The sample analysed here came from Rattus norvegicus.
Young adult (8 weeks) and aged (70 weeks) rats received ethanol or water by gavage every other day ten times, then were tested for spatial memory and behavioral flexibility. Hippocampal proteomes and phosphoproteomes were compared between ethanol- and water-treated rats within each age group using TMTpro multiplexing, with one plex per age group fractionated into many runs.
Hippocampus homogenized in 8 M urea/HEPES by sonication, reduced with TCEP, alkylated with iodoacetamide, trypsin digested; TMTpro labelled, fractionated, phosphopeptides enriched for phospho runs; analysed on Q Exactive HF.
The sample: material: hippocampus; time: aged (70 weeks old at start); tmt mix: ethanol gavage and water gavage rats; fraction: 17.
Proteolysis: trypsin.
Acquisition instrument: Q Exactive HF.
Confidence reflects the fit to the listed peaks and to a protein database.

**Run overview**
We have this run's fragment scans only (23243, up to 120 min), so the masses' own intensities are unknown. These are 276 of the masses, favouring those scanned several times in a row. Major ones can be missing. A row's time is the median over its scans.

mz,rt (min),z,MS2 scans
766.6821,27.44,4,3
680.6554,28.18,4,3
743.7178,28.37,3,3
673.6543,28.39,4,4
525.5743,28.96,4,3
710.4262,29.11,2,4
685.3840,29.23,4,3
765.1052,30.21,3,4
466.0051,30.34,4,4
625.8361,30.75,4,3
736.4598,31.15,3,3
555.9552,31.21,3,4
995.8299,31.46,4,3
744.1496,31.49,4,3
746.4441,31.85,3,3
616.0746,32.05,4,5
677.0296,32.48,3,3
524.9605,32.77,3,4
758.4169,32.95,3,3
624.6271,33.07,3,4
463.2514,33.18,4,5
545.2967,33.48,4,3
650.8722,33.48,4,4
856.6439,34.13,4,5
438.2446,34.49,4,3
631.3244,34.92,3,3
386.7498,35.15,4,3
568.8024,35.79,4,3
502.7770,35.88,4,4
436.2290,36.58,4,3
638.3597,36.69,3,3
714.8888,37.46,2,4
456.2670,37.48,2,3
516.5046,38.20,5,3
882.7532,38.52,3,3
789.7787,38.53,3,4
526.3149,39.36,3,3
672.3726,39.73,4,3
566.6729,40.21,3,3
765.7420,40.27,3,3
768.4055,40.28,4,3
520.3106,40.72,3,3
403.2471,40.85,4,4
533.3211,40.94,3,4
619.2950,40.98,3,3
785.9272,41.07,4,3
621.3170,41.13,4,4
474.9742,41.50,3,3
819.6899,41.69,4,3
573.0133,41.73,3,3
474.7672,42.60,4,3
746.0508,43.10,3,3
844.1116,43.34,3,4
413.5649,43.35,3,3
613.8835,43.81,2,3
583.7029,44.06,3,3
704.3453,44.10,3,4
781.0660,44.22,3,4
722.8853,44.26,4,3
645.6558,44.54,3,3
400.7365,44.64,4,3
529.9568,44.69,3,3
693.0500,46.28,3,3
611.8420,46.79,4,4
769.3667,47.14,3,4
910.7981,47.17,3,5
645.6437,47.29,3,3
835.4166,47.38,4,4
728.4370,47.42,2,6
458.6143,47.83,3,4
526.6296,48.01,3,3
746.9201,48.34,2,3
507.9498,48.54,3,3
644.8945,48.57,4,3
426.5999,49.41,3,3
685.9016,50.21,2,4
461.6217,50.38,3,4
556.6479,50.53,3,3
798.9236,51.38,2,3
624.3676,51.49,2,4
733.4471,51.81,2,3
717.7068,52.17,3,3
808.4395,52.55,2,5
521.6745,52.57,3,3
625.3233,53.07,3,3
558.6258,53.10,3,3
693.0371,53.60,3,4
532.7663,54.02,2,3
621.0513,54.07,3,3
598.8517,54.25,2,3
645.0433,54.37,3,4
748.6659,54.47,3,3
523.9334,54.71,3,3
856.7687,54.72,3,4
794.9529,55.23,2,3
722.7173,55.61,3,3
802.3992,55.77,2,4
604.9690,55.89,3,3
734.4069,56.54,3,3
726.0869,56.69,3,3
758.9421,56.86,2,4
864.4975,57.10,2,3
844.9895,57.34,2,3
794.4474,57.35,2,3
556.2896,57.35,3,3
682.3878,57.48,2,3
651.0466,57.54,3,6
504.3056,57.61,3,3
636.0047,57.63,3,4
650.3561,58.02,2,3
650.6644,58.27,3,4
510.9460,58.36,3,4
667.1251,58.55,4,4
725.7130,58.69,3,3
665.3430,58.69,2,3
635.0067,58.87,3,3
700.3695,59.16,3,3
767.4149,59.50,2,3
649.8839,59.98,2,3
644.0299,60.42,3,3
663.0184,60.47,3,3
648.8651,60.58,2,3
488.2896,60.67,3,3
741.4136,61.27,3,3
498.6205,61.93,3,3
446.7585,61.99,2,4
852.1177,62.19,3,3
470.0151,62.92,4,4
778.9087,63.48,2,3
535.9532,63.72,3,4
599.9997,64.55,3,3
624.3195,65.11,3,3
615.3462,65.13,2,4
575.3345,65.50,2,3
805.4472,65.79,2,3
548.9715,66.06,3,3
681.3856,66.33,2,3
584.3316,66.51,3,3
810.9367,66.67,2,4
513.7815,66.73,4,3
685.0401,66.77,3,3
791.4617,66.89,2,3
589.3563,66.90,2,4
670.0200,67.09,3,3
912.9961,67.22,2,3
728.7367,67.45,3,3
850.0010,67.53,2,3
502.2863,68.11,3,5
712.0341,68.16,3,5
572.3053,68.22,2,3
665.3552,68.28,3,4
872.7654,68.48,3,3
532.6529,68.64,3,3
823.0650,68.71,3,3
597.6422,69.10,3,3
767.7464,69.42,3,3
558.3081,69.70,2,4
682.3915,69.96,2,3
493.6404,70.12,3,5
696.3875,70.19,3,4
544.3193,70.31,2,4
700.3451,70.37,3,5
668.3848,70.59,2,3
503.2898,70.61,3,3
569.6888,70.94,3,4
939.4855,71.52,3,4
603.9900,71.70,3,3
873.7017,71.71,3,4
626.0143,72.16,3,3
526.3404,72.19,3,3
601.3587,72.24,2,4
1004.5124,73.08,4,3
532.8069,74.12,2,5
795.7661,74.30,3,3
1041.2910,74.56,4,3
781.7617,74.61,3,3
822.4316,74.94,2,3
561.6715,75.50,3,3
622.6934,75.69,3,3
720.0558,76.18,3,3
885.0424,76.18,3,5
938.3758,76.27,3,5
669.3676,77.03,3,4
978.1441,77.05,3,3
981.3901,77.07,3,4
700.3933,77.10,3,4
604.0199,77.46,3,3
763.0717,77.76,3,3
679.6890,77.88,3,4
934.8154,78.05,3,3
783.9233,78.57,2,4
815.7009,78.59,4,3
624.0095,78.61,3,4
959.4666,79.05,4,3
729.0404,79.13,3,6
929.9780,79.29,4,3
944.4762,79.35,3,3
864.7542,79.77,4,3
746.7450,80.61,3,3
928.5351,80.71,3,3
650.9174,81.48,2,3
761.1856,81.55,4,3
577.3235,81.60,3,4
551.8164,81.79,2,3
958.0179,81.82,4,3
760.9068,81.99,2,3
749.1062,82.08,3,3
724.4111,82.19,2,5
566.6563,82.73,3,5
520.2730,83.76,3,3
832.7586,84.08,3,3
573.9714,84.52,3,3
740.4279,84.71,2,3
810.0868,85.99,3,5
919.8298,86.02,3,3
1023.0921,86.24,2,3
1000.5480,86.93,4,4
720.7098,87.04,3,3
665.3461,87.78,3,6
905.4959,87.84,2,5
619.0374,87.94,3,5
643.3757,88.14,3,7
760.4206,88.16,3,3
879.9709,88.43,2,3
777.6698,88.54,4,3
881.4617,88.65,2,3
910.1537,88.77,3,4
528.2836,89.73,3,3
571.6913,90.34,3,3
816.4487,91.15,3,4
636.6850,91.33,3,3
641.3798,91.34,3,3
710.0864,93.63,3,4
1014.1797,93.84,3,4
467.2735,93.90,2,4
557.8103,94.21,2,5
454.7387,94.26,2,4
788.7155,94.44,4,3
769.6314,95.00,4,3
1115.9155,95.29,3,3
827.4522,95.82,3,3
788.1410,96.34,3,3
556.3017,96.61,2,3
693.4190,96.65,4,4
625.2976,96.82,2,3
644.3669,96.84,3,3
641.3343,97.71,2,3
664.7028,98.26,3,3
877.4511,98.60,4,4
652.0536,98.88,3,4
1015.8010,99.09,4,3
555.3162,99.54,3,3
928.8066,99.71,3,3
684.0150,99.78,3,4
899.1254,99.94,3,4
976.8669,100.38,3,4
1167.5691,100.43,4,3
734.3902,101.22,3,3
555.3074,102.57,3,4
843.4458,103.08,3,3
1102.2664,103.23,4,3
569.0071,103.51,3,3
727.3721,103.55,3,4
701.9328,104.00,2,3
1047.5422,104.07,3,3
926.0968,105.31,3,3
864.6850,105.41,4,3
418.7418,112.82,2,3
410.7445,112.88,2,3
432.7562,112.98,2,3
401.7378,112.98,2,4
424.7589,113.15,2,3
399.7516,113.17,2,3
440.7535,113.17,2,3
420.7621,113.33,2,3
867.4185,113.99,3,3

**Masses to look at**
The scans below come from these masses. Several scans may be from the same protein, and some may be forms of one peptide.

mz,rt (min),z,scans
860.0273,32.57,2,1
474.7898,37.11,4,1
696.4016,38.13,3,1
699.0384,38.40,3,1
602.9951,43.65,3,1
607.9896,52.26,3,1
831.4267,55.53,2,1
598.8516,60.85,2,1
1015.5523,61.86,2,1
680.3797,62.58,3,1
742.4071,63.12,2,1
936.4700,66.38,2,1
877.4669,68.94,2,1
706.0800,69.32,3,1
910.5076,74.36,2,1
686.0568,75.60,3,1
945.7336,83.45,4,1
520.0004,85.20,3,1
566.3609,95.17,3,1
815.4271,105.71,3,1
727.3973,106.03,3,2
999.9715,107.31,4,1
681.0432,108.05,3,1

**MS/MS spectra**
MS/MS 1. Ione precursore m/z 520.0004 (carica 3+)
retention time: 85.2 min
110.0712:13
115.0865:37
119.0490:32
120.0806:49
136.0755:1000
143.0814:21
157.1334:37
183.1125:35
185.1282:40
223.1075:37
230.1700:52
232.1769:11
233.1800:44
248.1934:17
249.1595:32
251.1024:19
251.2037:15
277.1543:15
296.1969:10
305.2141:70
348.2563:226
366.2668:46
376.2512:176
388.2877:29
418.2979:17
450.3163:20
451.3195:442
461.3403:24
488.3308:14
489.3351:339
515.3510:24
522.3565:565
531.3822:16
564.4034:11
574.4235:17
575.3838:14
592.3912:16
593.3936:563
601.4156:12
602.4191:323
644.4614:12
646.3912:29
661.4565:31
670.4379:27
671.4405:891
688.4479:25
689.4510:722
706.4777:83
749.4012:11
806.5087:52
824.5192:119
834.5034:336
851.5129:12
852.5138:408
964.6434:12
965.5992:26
Fragment annotation: 451.32 [y1 +K[+304.2071]]; 522.36 [y2 +A]; 593.39 [y3 +A]; 706.48 [y4 +L]; 376.25 [b1 +[+304.2071]-A]; 489.34 [b2 +I]; 602.42 [b3 +L]; 689.45 [b4 +S]; 852.51 [b5 +Y]; 965.60 [b6 +L]; 575.38 [y3-H2O]; 671.44 [b4-H2O]; 834.50 [b5-H2O]; 348.26 [a1]; 461.34 [a2]; 574.42 [a3]; 661.46 [a4]; 824.52 [a5]; 115.09 [int(AA-CO)]; 143.08 [int(AA)]; 157.13 [int(LA-CO)]; 185.13 [int(LA)]; 223.11 [int(SY-CO)]; 249.16 [int(YL-CO)]; 251.10 [int(SY)]; 277.15 [int(YL)]; 136.08 [imm(Y)]; 305.21 [tag ion]
Peptide call: [+304.2071]-AILSYLAAK[+304.2071]
Probability: 99%

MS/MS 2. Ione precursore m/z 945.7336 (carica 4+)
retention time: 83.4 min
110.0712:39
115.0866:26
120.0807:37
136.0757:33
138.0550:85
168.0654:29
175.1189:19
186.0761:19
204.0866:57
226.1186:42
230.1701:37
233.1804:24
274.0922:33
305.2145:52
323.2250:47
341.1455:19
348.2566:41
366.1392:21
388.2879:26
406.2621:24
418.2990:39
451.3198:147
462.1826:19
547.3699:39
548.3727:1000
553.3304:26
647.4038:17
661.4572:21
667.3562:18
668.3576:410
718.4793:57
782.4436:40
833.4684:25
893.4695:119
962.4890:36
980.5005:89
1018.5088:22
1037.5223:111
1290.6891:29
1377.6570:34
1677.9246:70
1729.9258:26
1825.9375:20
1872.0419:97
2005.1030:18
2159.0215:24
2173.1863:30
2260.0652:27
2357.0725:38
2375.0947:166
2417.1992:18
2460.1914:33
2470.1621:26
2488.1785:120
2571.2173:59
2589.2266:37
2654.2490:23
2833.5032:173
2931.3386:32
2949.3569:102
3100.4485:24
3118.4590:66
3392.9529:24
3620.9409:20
Fragment annotation: 451.32 [y1 +K[+304.2071]]; 548.37 [y2 +P]; 661.46 [y3 +I]; 718.48 [y4 +G]; 406.26 [b1 +[+304.2071]-T]; 553.33 [b2 +F]; 668.36 [b3 +D]; 893.47 [b5 +PQ]; 980.50 [b6 +S]; 1037.52 [b7 +G]; 1377.66 [b10 +PQN[+0.9840]]; 2159.02 [b17]; 2260.07 [b18 +T]; 2375.09 [b19 +D]; 2488.18 [b20 +I]; 2589.23 [b21 +T]; 2949.36 [b25]; 962.49 [b6-H2O]; 2357.07 [b19-H2O]; 2470.16 [b20-H2O]; 2571.22 [b21-H2O]; 2931.34 [b25-H2O]; 2460.19 [a20]; 226.12 [int(PQ)]; 341.15 [int(DPQ)]; 110.07 [imm(H)]; 120.08 [imm(F)]; 305.21 [tag ion]
Peptide call: [+304.2071]-TFDPQSGPQN[+0.9840]SSDILEHTDITTGSDLGIPK[+304.2071]
Probability: 85%
Competing matches: [+304.2071]-TFDPQSGPQ[+0.9840]NSSDILEHTDITTGSDLGIPK[+304.2071] 10%
Positional isomers that this scan does not fully resolve.

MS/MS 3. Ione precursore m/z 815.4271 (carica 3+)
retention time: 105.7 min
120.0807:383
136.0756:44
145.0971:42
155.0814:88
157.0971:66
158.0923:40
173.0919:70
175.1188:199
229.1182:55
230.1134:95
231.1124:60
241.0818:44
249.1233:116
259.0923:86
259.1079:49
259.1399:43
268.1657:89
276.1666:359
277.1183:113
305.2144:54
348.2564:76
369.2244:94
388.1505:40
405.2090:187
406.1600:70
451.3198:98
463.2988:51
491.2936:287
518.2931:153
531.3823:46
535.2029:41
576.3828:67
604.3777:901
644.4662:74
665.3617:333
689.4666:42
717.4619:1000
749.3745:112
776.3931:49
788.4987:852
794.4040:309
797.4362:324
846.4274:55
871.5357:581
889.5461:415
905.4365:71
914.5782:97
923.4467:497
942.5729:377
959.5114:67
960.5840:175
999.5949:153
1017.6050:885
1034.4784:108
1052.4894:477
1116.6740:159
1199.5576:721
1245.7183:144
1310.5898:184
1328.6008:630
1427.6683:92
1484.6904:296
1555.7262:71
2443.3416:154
Fragment annotation: 175.12 [y1 +R]; 276.17 [y2 +T]; 405.21 [y3 +E]; 518.29 [y4 +L]; 665.36 [y5 +F]; 794.40 [y6 +E]; 923.45 [y7 +E]; 1052.49 [y8 +E]; 1199.56 [y9 +F]; 1328.60 [y10 +E]; 1427.67 [y11 +V]; 1484.69 [y12 +G]; 1555.73 [y13 +A]; 491.29 [b1 +[+304.2071]-W]; 604.38 [b2 +L]; 717.46 [b3 +L]; 788.50 [b4 +A]; 889.55 [b5 +T]; 960.58 [b6 +A]; 1017.61 [b7 +G]; 1116.67 [b8 +V]; 1245.72 [b9 +E]; 158.09 [y1-NH3]; 259.14 [y2-NH3]; 776.39 [y6-H2O]; 905.44 [y7-H2O]; 1034.48 [y8-H2O]; 1310.59 [y10-H2O]; 871.54 [b5-H2O]; 942.57 [b6-H2O]; 999.59 [b7-H2O]; 463.30 [a1]; 576.38 [a2]; 689.47 [a3]; 145.10 [int(AT-CO)]; 155.08 [int(AT-H2O)]; 157.10 [int(GV)]; 173.09 [int(AT)]; 229.12 [int(VE)]; 230.11 [int(TAG)]; 241.08 [int(EE-H2O)]; 249.12 [int(EF-CO)]; 259.09 [int(EE)]; 259.11 [int(EF-H2O)]; 277.12 [int(EF)]; 388.15 [int(EFE-H2O)]; 406.16 [int(EFE)]; 535.20 [int(EFEE)]; 120.08 [imm(F)]; 305.21 [tag ion]
Peptide call: [+304.2071]-WLLATAGVEFEEEFLETR
Probability: 99%

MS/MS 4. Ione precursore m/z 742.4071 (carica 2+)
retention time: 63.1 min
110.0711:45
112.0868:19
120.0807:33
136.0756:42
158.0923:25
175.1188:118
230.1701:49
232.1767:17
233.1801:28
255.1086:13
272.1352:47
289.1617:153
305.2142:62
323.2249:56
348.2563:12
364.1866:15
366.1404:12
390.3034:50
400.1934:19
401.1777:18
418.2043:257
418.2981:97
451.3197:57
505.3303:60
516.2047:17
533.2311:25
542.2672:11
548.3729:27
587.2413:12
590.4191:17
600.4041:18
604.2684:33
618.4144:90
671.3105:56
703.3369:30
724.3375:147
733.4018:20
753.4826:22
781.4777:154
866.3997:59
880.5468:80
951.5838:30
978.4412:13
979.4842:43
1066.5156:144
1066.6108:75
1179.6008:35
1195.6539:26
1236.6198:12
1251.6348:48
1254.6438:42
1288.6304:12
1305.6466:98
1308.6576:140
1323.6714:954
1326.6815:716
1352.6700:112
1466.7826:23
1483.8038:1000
Fragment annotation: 175.12 [y1 +R]; 289.16 [y2 +N]; 418.20 [y3 +E]; 533.23 [y4 +D]; 604.27 [y5 +A]; 703.34 [y6 +V]; 866.40 [y7 +Y]; 979.48 [y8 +L]; 1066.52 [y9 +S]; 418.30 [b1 +[+304.2071]-L]; 505.33 [b2 +S]; 618.41 [b3 +L]; 781.48 [b4 +Y]; 880.55 [b5 +V]; 951.58 [b6 +A]; 1066.61 [b7 +D]; 1195.65 [b8 +E]; 158.09 [y1-NH3]; 272.14 [y2-NH3]; 400.19 [y3-H2O]; 401.18 [y3-NH3]; 516.20 [y4-NH3]; 587.24 [y5-NH3]; 600.40 [b3-H2O]; 390.30 [a1]; 590.42 [a3]; 753.48 [a4]; 733.40 [prec-H2O²⁺]; 1483.80 [prec]; 364.19 [int(SLY)]; 112.09 [imm(R-NH3)]; 136.08 [imm(Y)]; 305.21 [tag ion]
Peptide call: [+304.2071]-LSLYVADENR
Probability: 99%

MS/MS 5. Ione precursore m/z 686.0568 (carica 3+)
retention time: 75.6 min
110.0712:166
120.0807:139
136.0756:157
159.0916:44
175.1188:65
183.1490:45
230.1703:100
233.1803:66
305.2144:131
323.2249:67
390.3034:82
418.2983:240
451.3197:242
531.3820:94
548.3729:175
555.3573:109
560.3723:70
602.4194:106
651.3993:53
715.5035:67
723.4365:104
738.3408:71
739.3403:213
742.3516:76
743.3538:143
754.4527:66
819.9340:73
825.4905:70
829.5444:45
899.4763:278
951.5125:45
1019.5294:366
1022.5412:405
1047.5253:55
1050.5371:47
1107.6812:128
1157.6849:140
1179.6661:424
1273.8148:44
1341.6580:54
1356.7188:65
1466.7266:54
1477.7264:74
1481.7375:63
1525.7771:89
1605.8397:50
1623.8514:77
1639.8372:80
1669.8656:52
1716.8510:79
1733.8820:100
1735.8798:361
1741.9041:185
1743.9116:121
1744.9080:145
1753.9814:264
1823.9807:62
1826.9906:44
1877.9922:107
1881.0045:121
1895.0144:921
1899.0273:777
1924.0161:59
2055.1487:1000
Fragment annotation: 451.32 [y1 +K[+304.2071]]; 651.40 [y3 +AE]; 899.48 [y5 +PE[+21.9819]]; 1341.66 [y9]; 1525.78 [y11 +AI]; 819.93 [y12²⁺ +I]; 418.30 [b1 +[+304.2071]-I]; 531.38 [b2 +I]; 602.42 [b3 +A]; 715.50 [b4 +I]; 829.54 [b5 +N]; 1157.68 [b8 +VND]; 1605.84 [b12]; 390.30 [a1]; 305.21 [tag ion]
Peptide call: [+304.2071]-IIAINVNDPEAEK[+304.2071] with a sodium ion in place of a proton (+21.982 Da) (unlocalised)
Probability: 90%

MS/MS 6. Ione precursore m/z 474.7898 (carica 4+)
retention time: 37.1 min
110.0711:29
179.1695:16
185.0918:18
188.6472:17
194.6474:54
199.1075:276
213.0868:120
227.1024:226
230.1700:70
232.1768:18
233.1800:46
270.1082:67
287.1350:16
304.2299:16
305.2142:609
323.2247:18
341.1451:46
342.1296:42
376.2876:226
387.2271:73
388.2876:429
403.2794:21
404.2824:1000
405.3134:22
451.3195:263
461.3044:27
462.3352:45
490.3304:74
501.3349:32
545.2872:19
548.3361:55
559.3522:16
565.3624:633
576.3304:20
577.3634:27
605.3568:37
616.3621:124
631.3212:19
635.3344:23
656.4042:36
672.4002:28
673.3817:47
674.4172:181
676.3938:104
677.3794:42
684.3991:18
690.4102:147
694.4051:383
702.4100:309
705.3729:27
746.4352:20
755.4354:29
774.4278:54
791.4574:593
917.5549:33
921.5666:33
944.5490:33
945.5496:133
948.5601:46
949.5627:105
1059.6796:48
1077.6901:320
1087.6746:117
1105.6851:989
Fragment annotation: 451.32 [y1 +K[+304.2071]]; 565.36 [y2 +N]; 694.41 [y3 +E]; 791.46 [y4 +P]; 404.28 [b1 +[+304.2071]-V]; 501.33 [b2 +P]; 616.36 [b3 +D]; 673.38 [b4 +G]; 1105.69 [b5 +K[+304.2071]]; 548.34 [y2-NH3]; 676.39 [y3-H2O]; 677.38 [y3-NH3]; 774.43 [y4-NH3]; 387.23 [y4-H2O²⁺]; 1087.67 [b5-H2O]; 376.29 [a1]; 1077.69 [a5]; 185.09 [int(PD-CO)]; 199.11 [int(PE-CO)]; 213.09 [int(PD)]; 227.10 [int(PE)]; 270.11 [int(PDG)]; 341.15 [int(PEN)]; 462.34 [int(GK[+304.2071]-CO)]; 490.33 [int(GK[+304.2071])]; 605.36 [int(DGK[+304.2071])]; 702.41 [int(PDGK[+304.2071])]; 305.21 [tag ion]
Peptide call: [+304.2071]-VPDGK[+304.2071]PENK[+304.2071]
Probability: 99%

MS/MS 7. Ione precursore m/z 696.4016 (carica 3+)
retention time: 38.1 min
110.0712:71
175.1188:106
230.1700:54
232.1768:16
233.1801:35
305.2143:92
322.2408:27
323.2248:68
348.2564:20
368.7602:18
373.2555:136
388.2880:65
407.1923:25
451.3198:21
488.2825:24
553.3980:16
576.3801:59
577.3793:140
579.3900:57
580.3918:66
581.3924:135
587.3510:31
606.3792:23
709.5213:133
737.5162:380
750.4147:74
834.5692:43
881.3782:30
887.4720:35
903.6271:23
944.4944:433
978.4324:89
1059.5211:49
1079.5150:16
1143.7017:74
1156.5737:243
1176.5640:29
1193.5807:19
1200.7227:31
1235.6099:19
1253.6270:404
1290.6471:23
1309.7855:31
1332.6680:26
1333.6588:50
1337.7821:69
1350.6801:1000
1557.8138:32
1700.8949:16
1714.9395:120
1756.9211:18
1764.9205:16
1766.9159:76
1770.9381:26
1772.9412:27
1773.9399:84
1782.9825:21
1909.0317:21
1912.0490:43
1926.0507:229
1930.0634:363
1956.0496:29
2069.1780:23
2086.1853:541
Fragment annotation: 175.12 [y1 +R]; 373.26 [y3 +VV]; 488.28 [y4 +D]; 587.35 [y5 +V]; 750.41 [y6 +Y]; 887.47 [y7 +H]; 944.49 [y8 +G]; 1059.52 [y9 +D]; 1156.57 [y10 +P]; 1253.63 [y11 +P]; 1350.68 [y12 +P]; 737.52 [b1 +[+304.2071]-K[+304.2071]]; 834.57 [b2 +P]; 1143.70 [b5 +PPD]; 1200.72 [b6 +G]; 1337.78 [b7 +H]; 1714.94 [b10 +YVD]; 1235.61 [y11-H2O]; 1332.67 [y12-H2O]; 1333.66 [y12-NH3]; 709.52 [a1]; 903.63 [a3]; 1309.79 [a7]; 407.19 [int(PPPD)]; 110.07 [imm(H)]; 305.21 [tag ion]
Peptide call: [+304.2071]-K[+304.2071]PPPDGHYVDVVR
Probability: 99%

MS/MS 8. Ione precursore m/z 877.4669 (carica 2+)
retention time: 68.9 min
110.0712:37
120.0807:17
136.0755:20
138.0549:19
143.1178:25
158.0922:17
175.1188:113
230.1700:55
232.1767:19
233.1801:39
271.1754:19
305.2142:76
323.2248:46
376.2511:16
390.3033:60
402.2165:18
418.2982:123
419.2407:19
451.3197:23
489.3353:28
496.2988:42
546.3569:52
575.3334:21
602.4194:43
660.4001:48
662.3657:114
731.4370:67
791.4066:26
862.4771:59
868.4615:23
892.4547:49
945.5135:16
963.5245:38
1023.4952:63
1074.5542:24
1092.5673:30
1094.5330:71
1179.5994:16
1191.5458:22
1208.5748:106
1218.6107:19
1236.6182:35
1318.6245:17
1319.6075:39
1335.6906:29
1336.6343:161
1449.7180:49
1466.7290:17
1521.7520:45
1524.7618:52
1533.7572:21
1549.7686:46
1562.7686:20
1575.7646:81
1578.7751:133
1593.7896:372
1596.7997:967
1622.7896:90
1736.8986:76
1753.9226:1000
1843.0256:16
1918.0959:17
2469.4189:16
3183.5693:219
Fragment annotation: 175.12 [y1 +R]; 419.24 [y3 +ML]; 575.33 [y5 +GV]; 662.37 [y6 +S]; 791.41 [y7 +E]; 892.45 [y8 +T]; 1023.50 [y9 +M]; 1094.53 [y10 +A]; 1208.57 [y11 +N]; 1336.63 [y12 +Q]; 418.30 [b1 +[+304.2071]-L]; 546.36 [b2 +Q]; 660.40 [b3 +N]; 731.44 [b4 +A]; 862.48 [b5 +M]; 963.52 [b6 +T]; 1092.57 [b7 +E]; 1179.60 [b8 +S]; 1236.62 [b9 +G]; 1335.69 [b10 +V]; 1466.73 [b11 +M]; 158.09 [y1-NH3]; 271.18 [y2-NH3]; 402.22 [y3-NH3]; 1191.55 [y11-NH3]; 1318.62 [y12-H2O]; 1319.61 [y12-NH3]; 945.51 [b6-H2O]; 1074.55 [b7-H2O]; 1218.61 [b9-H2O]; 390.30 [a1]; 868.46 [prec-H2O²⁺]; 1753.92 [prec]; 305.21 [tag ion]
Peptide call: [+304.2071]-LQNAMTESGVMLR
Probability: 99%

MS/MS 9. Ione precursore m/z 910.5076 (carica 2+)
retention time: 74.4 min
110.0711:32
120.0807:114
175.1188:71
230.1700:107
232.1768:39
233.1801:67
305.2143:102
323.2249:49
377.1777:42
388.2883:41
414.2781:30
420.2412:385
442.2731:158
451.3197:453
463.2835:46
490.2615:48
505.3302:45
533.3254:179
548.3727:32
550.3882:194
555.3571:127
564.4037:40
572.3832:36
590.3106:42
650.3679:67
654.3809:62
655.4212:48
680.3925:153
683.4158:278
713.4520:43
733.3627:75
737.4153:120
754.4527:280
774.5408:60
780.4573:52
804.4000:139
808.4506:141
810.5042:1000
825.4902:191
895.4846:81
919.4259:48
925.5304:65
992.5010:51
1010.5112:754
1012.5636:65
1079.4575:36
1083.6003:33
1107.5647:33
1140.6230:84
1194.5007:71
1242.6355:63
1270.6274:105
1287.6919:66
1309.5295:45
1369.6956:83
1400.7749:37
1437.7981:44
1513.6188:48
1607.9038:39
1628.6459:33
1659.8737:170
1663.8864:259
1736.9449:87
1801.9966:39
Fragment annotation: 451.32 [y1 +K[+304.2071]]; 550.39 [y2 +V]; 713.45 [y3 +Y]; 810.50 [y4 +P]; 925.53 [y5 +D]; 1012.56 [y6 +S]; 1083.60 [y7 +A]; 1140.62 [y8 +G]; 1287.69 [y9 +F]; 1400.77 [y10 +I]; 420.24 [b1 +[+304.2071]-D]; 533.33 [b2 +I]; 680.39 [b3 +F]; 737.42 [b4 +G]; 808.45 [b5 +A]; 895.48 [b6 +S]; 1010.51 [b7 +D]; 1107.56 [b8 +P]; 1270.63 [b9 +Y]; 1369.70 [b10 +V]; 992.50 [b7-H2O]; 505.33 [a2]; 780.46 [a5]; 1242.64 [a9]; 120.08 [imm(F)]; 305.21 [tag ion]
Peptide call: [+304.2071]-DIFGASDPYVK[+304.2071]
Probability: 99%

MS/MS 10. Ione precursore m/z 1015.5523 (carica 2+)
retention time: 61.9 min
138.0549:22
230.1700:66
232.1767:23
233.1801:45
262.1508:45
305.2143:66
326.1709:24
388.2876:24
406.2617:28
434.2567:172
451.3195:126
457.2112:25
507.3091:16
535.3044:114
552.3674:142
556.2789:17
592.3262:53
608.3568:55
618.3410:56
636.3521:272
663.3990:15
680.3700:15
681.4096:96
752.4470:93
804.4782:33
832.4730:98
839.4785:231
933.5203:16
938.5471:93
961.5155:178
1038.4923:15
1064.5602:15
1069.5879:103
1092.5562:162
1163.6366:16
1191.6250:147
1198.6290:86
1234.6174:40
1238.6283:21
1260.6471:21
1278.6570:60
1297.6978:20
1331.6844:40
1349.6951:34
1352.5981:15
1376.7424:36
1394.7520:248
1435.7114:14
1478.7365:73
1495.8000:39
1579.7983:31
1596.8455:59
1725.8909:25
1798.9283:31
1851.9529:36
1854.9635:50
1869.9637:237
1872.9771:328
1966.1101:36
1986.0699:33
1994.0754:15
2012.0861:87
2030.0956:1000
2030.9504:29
Fragment annotation: 451.32 [y1 +K[+304.2071]]; 552.37 [y2 +T]; 681.41 [y3 +E]; 752.45 [y4 +A]; 839.48 [y5 +S]; 938.55 [y6 +V]; 1069.59 [y7 +M]; 1198.63 [y8 +E]; 1297.70 [y9 +V]; 1394.75 [y10 +P]; 1495.80 [y11 +T]; 1596.85 [y12 +T]; 434.26 [b1 +[+304.2071]-E]; 535.30 [b2 +T]; 636.35 [b3 +T]; 832.47 [b5 +PV]; 961.52 [b6 +E]; 1092.56 [b7 +M]; 1191.63 [b8 +V]; 1278.66 [b9 +S]; 1349.70 [b10 +A]; 1478.74 [b11 +E]; 663.40 [y3-H2O]; 1376.74 [y10-H2O]; 618.34 [b3-H2O]; 1260.65 [b9-H2O]; 1331.68 [b10-H2O]; 406.26 [a1]; 507.31 [a2]; 608.36 [a3]; 804.48 [a5]; 933.52 [a6]; 1064.56 [a7]; 1163.64 [a8]; 2030.10 [prec]; 326.17 [int(PVE)]; 457.21 [int(PVEM)]; 556.28 [int(PVEMV)]; 305.21 [tag ion]
Peptide call: [+304.2071]-ETTPVEMVSAETK[+304.2071]
Probability: 99%

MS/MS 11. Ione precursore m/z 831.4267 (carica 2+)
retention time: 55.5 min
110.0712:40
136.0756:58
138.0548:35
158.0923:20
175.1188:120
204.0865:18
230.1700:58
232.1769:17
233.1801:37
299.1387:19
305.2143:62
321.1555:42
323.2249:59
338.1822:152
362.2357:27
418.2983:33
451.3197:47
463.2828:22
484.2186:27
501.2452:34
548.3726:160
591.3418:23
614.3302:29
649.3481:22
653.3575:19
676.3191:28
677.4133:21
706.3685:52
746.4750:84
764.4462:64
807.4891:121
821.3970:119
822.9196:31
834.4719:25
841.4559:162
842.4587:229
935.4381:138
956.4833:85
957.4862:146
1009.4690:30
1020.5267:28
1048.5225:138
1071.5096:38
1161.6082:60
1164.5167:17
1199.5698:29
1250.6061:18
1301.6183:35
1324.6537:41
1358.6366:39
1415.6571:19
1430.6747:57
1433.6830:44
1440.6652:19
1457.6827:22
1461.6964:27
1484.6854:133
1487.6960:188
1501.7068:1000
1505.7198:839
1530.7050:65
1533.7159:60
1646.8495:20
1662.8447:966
Fragment annotation: 175.12 [y1 +R]; 338.18 [y2 +Y]; 501.25 [y3 +Y]; 614.33 [y4 +L]; 841.46 [y6 +NL]; 956.48 [y7 +D]; 1071.51 [y8 +D]; 1199.57 [y9 +Q]; 362.24 [b1 +[+304.2071]-G]; 463.28 [b2 +T]; 591.34 [b3 +Q]; 706.37 [b4 +D]; 821.40 [b5 +D]; 935.44 [b6 +N]; 1048.52 [b7 +L]; 1161.61 [b8 +L]; 158.09 [y1-NH3]; 321.16 [y2-NH3]; 484.22 [y3-NH3]; 1020.53 [a7]; 822.92 [prec-NH3²⁺]; 136.08 [imm(Y)]; 305.21 [tag ion]
Peptide call: [+304.2071]-GTQDDNLLYYR
Probability: 99%

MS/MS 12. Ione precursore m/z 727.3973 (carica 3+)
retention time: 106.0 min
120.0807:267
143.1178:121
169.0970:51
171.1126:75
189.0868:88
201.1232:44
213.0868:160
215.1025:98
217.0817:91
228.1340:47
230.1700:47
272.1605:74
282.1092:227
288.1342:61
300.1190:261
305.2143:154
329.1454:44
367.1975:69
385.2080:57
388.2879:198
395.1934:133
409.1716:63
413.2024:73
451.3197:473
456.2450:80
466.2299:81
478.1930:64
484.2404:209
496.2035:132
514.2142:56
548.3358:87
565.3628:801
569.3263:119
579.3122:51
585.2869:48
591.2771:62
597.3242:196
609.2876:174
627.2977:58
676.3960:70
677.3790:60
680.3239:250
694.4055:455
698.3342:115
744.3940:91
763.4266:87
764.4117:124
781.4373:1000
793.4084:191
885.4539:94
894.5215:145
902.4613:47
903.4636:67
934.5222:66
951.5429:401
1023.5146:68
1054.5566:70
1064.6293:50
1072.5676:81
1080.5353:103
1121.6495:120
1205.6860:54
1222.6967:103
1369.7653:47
Fragment annotation: 451.32 [y1 +K[+304.2071]]; 565.36 [y2 +N]; 694.41 [y3 +E]; 781.44 [y4 +S]; 894.52 [y5 +L]; 951.54 [y6 +G]; 1064.63 [y7 +L]; 1121.65 [y8 +G]; 1222.70 [y9 +T]; 1369.77 [y10 +F]; 215.10 [b2 +[+42.0106]-AT]; 514.21 [b5 +PDS]; 627.30 [b6 +L]; 698.33 [b7 +A]; 548.34 [y2-NH3]; 676.40 [y3-H2O]; 677.38 [y3-NH3]; 763.43 [y4-H2O]; 764.41 [y4-NH3]; 934.52 [y6-NH3]; 409.17 [b4-H2O]; 496.20 [b5-H2O]; 609.29 [b6-H2O]; 680.32 [b7-H2O]; 793.41 [b8-H2O]; 143.12 [int(GL-CO)]; 171.11 [int(GL)]; 189.09 [int(SE-CO)]; 201.12 [int(SL)]; 213.09 [int(PD)]; 217.08 [int(SE)]; 228.13 [int(GLG)]; 272.16 [int(SLA)]; 282.11 [int(PDS-H2O)]; 300.12 [int(PDS)]; 413.20 [int(PDSL)]; 484.24 [int(PDSLA)]; 597.32 [int(PDSLAL)]; 120.08 [imm(F)]; 305.21 [tag ion]
Peptide call: [+42.0106]-ATPDSLALFTGLGLSENK[+304.2071]
Probability: 99%

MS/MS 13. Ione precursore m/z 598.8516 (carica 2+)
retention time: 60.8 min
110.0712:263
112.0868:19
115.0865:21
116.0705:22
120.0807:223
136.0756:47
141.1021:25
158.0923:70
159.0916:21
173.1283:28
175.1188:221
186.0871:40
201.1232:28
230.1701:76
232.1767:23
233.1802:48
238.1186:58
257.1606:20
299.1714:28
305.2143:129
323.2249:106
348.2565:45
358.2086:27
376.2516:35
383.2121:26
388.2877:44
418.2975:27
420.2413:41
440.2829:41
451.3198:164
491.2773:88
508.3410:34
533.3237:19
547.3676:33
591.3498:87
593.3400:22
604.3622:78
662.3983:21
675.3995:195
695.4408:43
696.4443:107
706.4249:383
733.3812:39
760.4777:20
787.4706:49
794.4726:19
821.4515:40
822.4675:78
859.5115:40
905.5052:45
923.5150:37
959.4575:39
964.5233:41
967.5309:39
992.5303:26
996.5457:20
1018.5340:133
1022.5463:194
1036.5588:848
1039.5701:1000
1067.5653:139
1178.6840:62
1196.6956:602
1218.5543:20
Fragment annotation: 175.12 [y1 +R]; 593.34 [y5]; 706.42 [y6 +L]; 821.45 [y7 +D]; 376.25 [b1 +[+304.2071]-A]; 491.28 [b2 +D]; 604.36 [b3 +L]; 675.40 [b4 +A]; 822.47 [b5 +F]; 923.52 [b6 +T]; 158.09 [y1-NH3]; 257.16 [y2-NH3]; 358.21 [y3-NH3]; 905.51 [b6-H2O]; 348.26 [a1]; 794.47 [a5]; 1196.70 [prec]; 112.09 [imm(R-NH3)]; 120.08 [imm(F)]; 305.21 [tag ion]
Peptide call: [+304.2071]-ADLAFTVR
Probability: 99%

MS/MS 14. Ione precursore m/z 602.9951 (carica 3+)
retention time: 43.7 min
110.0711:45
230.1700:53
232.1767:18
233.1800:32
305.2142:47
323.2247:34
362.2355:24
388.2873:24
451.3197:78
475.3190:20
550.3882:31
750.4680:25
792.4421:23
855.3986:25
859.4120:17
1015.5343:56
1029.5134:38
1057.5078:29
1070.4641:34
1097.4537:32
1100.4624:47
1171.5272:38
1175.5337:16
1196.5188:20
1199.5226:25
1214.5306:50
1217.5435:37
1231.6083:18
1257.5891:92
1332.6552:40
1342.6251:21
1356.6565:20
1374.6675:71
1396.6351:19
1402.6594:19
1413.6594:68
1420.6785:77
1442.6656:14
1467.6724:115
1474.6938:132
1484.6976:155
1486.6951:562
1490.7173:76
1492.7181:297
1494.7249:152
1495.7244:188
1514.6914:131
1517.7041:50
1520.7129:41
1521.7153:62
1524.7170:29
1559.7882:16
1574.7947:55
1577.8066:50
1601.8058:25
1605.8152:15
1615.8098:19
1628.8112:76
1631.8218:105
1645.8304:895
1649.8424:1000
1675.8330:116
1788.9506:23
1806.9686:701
Fragment annotation: -
Peptide call: no reliable match

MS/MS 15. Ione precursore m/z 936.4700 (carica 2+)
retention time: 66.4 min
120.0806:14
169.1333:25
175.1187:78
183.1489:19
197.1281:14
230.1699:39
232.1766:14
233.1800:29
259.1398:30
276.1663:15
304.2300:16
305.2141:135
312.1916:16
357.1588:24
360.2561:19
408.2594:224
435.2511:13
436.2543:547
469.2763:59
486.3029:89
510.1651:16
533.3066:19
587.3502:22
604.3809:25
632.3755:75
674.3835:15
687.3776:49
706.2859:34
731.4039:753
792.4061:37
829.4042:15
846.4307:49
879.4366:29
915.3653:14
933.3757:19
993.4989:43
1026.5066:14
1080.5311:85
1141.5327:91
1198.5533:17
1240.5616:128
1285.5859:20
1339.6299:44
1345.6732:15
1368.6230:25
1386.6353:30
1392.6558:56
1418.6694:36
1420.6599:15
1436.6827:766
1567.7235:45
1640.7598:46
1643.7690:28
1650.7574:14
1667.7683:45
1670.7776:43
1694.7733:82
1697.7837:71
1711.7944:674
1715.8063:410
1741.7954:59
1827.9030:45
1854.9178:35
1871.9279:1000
Fragment annotation: 175.12 [y1 +R]; 276.17 [y2 +T]; 486.30 [y4 +PI]; 587.35 [y5 +T]; 674.38 [y6 +S]; 731.40 [y7 +G]; 846.43 [y8 +N[+0.9840]]; 993.50 [y9 +F]; 1080.53 [y10 +S]; 1240.56 [y11 +C[+57.0215]]; 1339.63 [y12 +V]; 1436.68 [y13 +P]; 436.25 [b1 +[+304.2071]-M]; 533.31 [b2 +P]; 632.38 [b3 +V]; 792.41 [b4 +C[+57.0215]]; 879.44 [b5 +S]; 1026.51 [b6 +F]; 1141.53 [b7 +N[+0.9840]]; 1198.55 [b8 +G]; 1285.59 [b9 +S]; 1386.64 [b10 +T]; 259.14 [y2-NH3]; 469.28 [y4-NH3]; 829.40 [y8-NH3]; 1418.67 [y13-H2O]; 1368.62 [b10-H2O]; 408.26 [a1]; 604.38 [a3]; 1871.93 [prec]; 169.13 [int(PV-CO)]; 197.13 [int(PV)]; 312.19 [int(TPI)]; 357.16 [int(PVC[+57.0215])]; 510.17 [int(C[+57.0215]SFN[+0.9840])]; 706.29 [int(PVC[+57.0215]SFN[+0.9840])]; 120.08 [imm(F)]; 305.21 [tag ion]
Peptide call: [+304.2071]-MPVC[+57.0215]SFN[+0.9840]GSTPITR
Probability: 99%

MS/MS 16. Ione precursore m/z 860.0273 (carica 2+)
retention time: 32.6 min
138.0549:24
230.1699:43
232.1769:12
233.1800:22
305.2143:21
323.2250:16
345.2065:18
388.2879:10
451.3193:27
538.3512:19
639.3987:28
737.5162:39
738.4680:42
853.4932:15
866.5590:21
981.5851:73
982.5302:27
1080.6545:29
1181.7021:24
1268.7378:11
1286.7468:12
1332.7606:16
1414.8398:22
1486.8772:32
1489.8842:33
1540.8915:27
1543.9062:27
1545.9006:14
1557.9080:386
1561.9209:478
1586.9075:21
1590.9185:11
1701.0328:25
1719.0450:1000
Fragment annotation: 451.32 [y1 +K[+304.2071]]; 538.35 [y2 +S]; 639.40 [y3 +T]; 738.47 [y4 +V]; 853.49 [y5 +D]; 982.53 [y6 +E]; 737.52 [b1 +[+304.2071]-K[+304.2071]]; 866.56 [b2 +E]; 981.59 [b3 +D]; 1080.65 [b4 +V]; 1181.70 [b5 +T]; 1268.74 [b6 +S]; 1719.05 [prec]; 305.21 [tag ion]
Peptide call: [+304.2071]-K[+304.2071]EDVTSK[+304.2071]
Probability: 90%

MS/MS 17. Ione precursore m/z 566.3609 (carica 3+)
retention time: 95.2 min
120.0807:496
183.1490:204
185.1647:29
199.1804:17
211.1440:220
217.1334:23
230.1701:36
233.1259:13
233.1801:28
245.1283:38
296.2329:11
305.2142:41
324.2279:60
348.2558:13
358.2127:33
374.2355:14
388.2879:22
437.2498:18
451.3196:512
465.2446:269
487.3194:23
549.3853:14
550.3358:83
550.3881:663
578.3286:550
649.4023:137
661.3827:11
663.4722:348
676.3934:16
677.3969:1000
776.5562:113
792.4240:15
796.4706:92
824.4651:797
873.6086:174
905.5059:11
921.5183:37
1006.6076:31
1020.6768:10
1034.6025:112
Fragment annotation: 451.32 [y1 +K[+304.2071]]; 550.39 [y2 +V]; 663.47 [y3 +I]; 776.56 [y4 +L]; 873.61 [y5 +P]; 1020.68 [y6 +F]; 465.24 [b1 +[+304.2071]-C[+57.0215]]; 578.33 [b2 +L]; 677.40 [b3 +V]; 824.47 [b4 +F]; 921.52 [b5 +P]; 1034.60 [b6 +L]; 437.25 [a1]; 550.34 [a2]; 649.40 [a3]; 796.47 [a4]; 1006.61 [a6]; 183.15 [int(PL-CO)]; 211.14 [int(PL)]; 217.13 [int(FP-CO)]; 245.13 [int(FP)]; 324.23 [int(PLI)]; 358.21 [int(FPL)]; 120.08 [imm(F)]; 305.21 [tag ion]
Peptide call: [+304.2071]-C[+57.0215]LVFPLIVK[+304.2071]
Probability: 99%

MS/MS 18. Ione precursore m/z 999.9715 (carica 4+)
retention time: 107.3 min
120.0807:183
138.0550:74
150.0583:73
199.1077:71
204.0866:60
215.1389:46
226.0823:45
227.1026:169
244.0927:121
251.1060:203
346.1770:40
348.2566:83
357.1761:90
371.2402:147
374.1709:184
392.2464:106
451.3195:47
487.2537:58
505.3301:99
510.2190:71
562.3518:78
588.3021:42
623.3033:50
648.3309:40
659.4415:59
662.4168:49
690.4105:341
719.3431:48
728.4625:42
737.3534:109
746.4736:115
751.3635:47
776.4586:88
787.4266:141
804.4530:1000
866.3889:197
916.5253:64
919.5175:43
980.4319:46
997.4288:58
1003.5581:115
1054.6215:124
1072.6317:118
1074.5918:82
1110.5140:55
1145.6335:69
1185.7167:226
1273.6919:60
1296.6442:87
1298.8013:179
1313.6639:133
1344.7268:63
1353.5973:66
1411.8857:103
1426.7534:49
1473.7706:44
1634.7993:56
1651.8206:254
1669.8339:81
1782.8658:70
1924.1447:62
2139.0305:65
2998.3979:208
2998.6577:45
Fragment annotation: -
Peptide call: unknown

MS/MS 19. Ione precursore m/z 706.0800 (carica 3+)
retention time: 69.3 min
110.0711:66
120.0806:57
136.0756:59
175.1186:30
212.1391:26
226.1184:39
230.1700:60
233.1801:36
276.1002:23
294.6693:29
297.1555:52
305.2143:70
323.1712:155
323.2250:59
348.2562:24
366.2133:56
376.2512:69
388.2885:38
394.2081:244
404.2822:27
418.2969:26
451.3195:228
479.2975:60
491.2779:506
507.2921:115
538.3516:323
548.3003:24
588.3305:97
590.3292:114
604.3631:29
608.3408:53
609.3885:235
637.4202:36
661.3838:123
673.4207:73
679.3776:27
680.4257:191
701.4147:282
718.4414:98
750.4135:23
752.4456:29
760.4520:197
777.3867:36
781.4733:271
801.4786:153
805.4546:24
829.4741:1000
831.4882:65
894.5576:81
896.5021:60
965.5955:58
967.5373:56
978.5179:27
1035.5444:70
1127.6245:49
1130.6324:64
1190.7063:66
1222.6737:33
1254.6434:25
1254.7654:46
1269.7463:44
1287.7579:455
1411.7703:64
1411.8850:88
Fragment annotation: 451.32 [y1 +K[+304.2071]]; 538.35 [y2 +S]; 609.39 [y3 +A]; 680.43 [y4 +A]; 781.47 [y5 +T]; 894.56 [y6 +L]; 965.60 [y7 +A]; 1190.71 [y9 +PQ]; 1287.76 [y10 +P]; 376.25 [b1 +[+304.2071]-A]; 491.28 [b2 +D]; 588.33 [b3 +P]; 701.41 [b4 +L]; 829.47 [b5 +Q]; 1222.67 [b9]; 1269.75 [y10-H2O]; 348.26 [a1]; 673.42 [a4]; 801.48 [a5]; 226.12 [int(QP)]; 297.16 [int(PQA)]; 323.17 [int(QPP)]; 394.21 [int(PPQA)]; 507.29 [int(PPQAL)]; 608.34 [int(PPQALT)]; 305.21 [tag ion]
Peptide call: [+304.2071]-ADPLQPPQALTAASK[+304.2071]
Probability: 99%

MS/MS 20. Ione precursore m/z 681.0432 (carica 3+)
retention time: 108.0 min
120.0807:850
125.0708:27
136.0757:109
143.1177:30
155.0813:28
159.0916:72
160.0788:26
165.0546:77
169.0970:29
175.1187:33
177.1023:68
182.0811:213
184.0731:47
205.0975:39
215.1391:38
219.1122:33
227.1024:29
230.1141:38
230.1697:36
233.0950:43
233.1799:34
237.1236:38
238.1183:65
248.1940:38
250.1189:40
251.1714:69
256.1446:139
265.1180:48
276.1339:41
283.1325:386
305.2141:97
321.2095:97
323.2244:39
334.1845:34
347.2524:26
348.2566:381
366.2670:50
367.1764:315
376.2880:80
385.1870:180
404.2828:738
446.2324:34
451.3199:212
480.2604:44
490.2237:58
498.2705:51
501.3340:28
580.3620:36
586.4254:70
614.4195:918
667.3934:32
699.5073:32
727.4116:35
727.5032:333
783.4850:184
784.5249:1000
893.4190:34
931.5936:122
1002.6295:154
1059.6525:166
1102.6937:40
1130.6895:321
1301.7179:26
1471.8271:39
Fragment annotation: 182.08 [y1 +Y]; 283.13 [y2 +T]; 404.28 [b1 +[+304.2071]-V]; 501.33 [b2 +P]; 614.42 [b3 +L]; 727.50 [b4 +I]; 784.52 [b5 +G]; 931.59 [b6 +F]; 1002.63 [b7 +A]; 1059.65 [b8 +G]; 1130.69 [b9 +A]; 265.12 [y2-H2O]; 893.42 [y7-H2O]; 376.29 [a1]; 586.43 [a3]; 699.51 [a4]; 1102.69 [a9]; 169.10 [int(AP)]; 177.10 [int(GF-CO)]; 205.10 [int(GF)]; 215.14 [int(TL)]; 219.11 [int(FA)]; 233.10 [int(MT)]; 276.13 [int(GFA)]; 367.18 [int(PWT-H2O)]; 385.19 [int(PWT)]; 498.27 [int(PWTL)]; 120.08 [imm(F)]; 136.08 [imm(Y)]; 159.09 [imm(W)]; 305.21 [tag ion]
Peptide call: [+304.2071]-VPLIGFAGAPWTLMTY
Probability: 99%

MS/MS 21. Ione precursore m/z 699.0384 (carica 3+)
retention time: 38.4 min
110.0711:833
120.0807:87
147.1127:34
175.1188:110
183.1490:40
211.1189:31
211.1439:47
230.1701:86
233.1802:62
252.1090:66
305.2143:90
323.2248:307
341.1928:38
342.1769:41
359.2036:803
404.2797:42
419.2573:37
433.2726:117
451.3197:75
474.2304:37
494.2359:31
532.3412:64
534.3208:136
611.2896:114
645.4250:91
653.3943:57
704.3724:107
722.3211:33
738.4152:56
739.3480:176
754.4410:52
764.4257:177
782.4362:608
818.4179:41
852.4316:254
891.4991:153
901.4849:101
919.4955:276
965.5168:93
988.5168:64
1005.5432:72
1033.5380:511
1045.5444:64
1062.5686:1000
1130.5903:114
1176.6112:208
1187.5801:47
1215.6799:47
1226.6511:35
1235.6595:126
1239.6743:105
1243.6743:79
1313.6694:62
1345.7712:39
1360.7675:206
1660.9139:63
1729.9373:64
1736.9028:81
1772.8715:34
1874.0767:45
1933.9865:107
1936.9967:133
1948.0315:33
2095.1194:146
Fragment annotation: 175.12 [y1 +R]; 359.20 [y3 +PS]; 474.23 [y4 +D]; 611.29 [y5 +H]; 739.35 [y6 +Q]; 852.43 [y7 +L]; 965.52 [y8 +L]; 1062.57 [y9 +P]; 1176.61 [y10 +N]; 1313.67 [y11 +H]; 433.27 [b1 +[+304.2071]-Q]; 534.32 [b2 +T]; 782.44 [b4 +FT]; 919.50 [b5 +H]; 1033.54 [b6 +N]; 1130.59 [b7 +P]; 1243.67 [b8 +L]; 1736.90 [b12]; 341.19 [y3-H2O]; 342.18 [y3-NH3]; 722.32 [y6-NH3]; 1045.54 [y9-NH3]; 764.43 [b4-H2O]; 901.48 [b5-H2O]; 1226.65 [b8-NH3]; 653.39 [a3]; 754.44 [a4]; 891.50 [a5]; 1005.54 [a6]; 1215.68 [a8]; 183.15 [int(PL-CO)]; 211.14 [int(PL)]; 252.11 [int(HN)]; 494.24 [int(LQHD)]; 704.37 [int(PLLQHD)]; 110.07 [imm(H)]; 120.08 [imm(F)]; 305.21 [tag ion]
Peptide call: [+304.2071]-QTFTHNPLLQHDPSR
Probability: 99%

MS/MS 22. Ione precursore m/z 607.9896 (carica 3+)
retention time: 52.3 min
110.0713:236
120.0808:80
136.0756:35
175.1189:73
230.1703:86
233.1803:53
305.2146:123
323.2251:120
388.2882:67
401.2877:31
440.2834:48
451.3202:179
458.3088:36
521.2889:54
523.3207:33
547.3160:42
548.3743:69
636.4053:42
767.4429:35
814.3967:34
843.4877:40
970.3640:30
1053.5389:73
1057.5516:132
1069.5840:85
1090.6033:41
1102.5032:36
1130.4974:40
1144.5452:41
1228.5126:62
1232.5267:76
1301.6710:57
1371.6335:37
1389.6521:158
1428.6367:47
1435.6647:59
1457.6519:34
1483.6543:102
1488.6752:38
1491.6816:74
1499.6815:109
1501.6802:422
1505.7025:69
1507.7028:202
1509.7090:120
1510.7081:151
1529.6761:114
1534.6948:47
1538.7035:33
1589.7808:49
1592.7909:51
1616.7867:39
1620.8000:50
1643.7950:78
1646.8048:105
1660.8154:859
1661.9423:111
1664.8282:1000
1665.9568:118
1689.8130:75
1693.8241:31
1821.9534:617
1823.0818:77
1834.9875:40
Fragment annotation: 451.32 [y1 +K[+304.2071]]; 843.49 [y4 +E[+21.9819]LQ]; 1069.58 [y6 +PE]; 1301.67 [y8 +MT]; 521.29 [b2 +[+304.2071]-SE]; 1130.50 [b7]; 1371.63 [b9 +LQ]; 1102.50 [a7]; 1821.95 [prec]; 305.21 [tag ion]
Peptide call: [+304.2071]-SEMTPEELQK[+304.2071] with a sodium ion in place of a proton (+21.982 Da); the site is not settled
Probability: 30%

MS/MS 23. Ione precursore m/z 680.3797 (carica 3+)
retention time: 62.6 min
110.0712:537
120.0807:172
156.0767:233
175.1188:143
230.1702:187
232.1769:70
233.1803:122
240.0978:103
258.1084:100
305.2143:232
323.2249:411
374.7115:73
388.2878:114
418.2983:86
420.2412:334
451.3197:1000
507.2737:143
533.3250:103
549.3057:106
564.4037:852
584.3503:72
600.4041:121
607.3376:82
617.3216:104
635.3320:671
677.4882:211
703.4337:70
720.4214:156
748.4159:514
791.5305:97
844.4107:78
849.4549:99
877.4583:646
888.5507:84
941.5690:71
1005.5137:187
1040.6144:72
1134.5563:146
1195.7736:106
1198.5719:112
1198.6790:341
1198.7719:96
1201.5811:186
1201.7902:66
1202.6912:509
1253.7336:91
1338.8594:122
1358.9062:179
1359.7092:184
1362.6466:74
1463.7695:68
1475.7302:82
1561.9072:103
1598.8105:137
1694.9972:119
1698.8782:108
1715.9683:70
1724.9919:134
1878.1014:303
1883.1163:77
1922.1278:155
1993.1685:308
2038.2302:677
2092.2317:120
Fragment annotation: 451.32 [y1 +K[+304.2071]]; 564.40 [y2 +L]; 677.49 [y3 +L]; 791.53 [y4 +N]; 420.24 [b1 +[+304.2071]-N[+0.9840]]; 507.27 [b2 +S]; 635.33 [b3 +Q]; 748.42 [b4 +L]; 877.46 [b5 +E]; 1005.51 [b6 +Q]; 1134.56 [b7 +E]; 1362.65 [b9 +NN]; 1475.73 [b10 +L]; 888.55 [y5-NH3]; 617.32 [b3-H2O]; 607.34 [a3]; 720.42 [a4]; 305.21 [tag ion]
Peptide call: [+304.2071]-N[+0.9840]SQLEQENNLLK[+304.2071]
Probability: 99%

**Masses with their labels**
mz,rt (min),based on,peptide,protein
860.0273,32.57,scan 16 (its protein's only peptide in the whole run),[+304.2071]-K[+304.2071]EDVTSK[+304.2071],Anln (rests on one peptide)
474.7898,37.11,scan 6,[+304.2071]-VPDGK[+304.2071]PENK[+304.2071],Ppa2
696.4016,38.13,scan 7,[+304.2071]-K[+304.2071]PPPDGHYVDVVR,Gsta4
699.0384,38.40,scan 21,[+304.2071]-QTFTHNPLLQHDPSR,Oxa1l
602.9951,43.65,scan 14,unknown,-
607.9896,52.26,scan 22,"[+304.2071]-SEMTPEELQK[+304.2071] and a sodium ion in place of a proton (+21.982 Da), position not fixed by the fragments (only a guess)","Snrpd2, if the peptide is right"
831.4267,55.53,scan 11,[+304.2071]-GTQDDNLLYYR,Lama5
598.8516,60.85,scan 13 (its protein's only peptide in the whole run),[+304.2071]-ADLAFTVR,Slc27a3 (rests on one peptide)
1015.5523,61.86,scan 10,[+304.2071]-ETTPVEMVSAETK[+304.2071],Cep170b
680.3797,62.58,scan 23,[+304.2071]-N[+0.9840]SQLEQENNLLK[+304.2071],Tsc22d1
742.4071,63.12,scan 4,[+304.2071]-LSLYVADENR,Nedd4l
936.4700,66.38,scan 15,[+304.2071]-MPVC[+57.0215]SFN[+0.9840]GSTPITR,Rtn3
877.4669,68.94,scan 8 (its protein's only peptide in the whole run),[+304.2071]-LQNAMTESGVMLR,Mrpl18 (rests on one peptide)
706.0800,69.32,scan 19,[+304.2071]-ADPLQPPQALTAASK[+304.2071],Lama5
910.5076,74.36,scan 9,[+304.2071]-DIFGASDPYVK[+304.2071],Nedd4l
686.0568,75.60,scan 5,"[+304.2071]-IIAINVNDPEAEK[+304.2071] and a sodium ion in place of a proton (+21.982 Da), position not fixed by the fragments",Ppa2
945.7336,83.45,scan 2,[+304.2071]-TFDPQSGPQN[+0.9840]SSDILEHTDITTGSDLGIPK[+304.2071] (site uncertain),Rtn3
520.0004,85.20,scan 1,[+304.2071]-AILSYLAAK[+304.2071],Gsta4
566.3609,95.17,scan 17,[+304.2071]-C[+57.0215]LVFPLIVK[+304.2071],Oxa1l
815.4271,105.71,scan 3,[+304.2071]-WLLATAGVEFEEEFLETR,Gsta4
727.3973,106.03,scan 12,[+42.0106]-ATPDSLALFTGLGLSENK[+304.2071],Qars1
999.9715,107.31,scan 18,unknown,-
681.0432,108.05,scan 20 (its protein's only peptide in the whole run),[+304.2071]-VPLIGFAGAPWTLMTY,Urod (rests on one peptide)

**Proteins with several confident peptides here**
- Scans 1, 3 and 7: 3 peptides of Glutathione S-transferase alpha-4 (Gsta4, P14942). These scans cover residues 21-38, 70-78 and 205-217 of its 222 residues.
- Scans 2 and 15: 2 peptides of Reticulon-3 (Rtn3, Q6RJR6). These scans cover residues 352-365 and 687-716 of its 940 residues.
- Scans 4 and 9: 2 peptides of HECT-type E3 ubiquitin transferase (Nedd4l, F1LRN8). These scans cover residues 36-56 of its 977 residues.
- Scans 5 and 6: 2 peptides of inorganic diphosphatase (Ppa2, A6HVU8). These scans cover residues 170-182 and 209-217 of its 301 residues.
- Scans 11 and 19: 2 peptides of Laminin subunit alpha-5 (Lama5, F1MAN8). These scans cover residues 3011-3025 and 3155-3165 of its 3713 residues.
- Scans 17 and 21: 2 peptides of OXA1L, mitochondrial inner membrane protein (Oxa1l, D3ZRH1). These scans cover residues 214-222 and 460-474 of its 499 residues.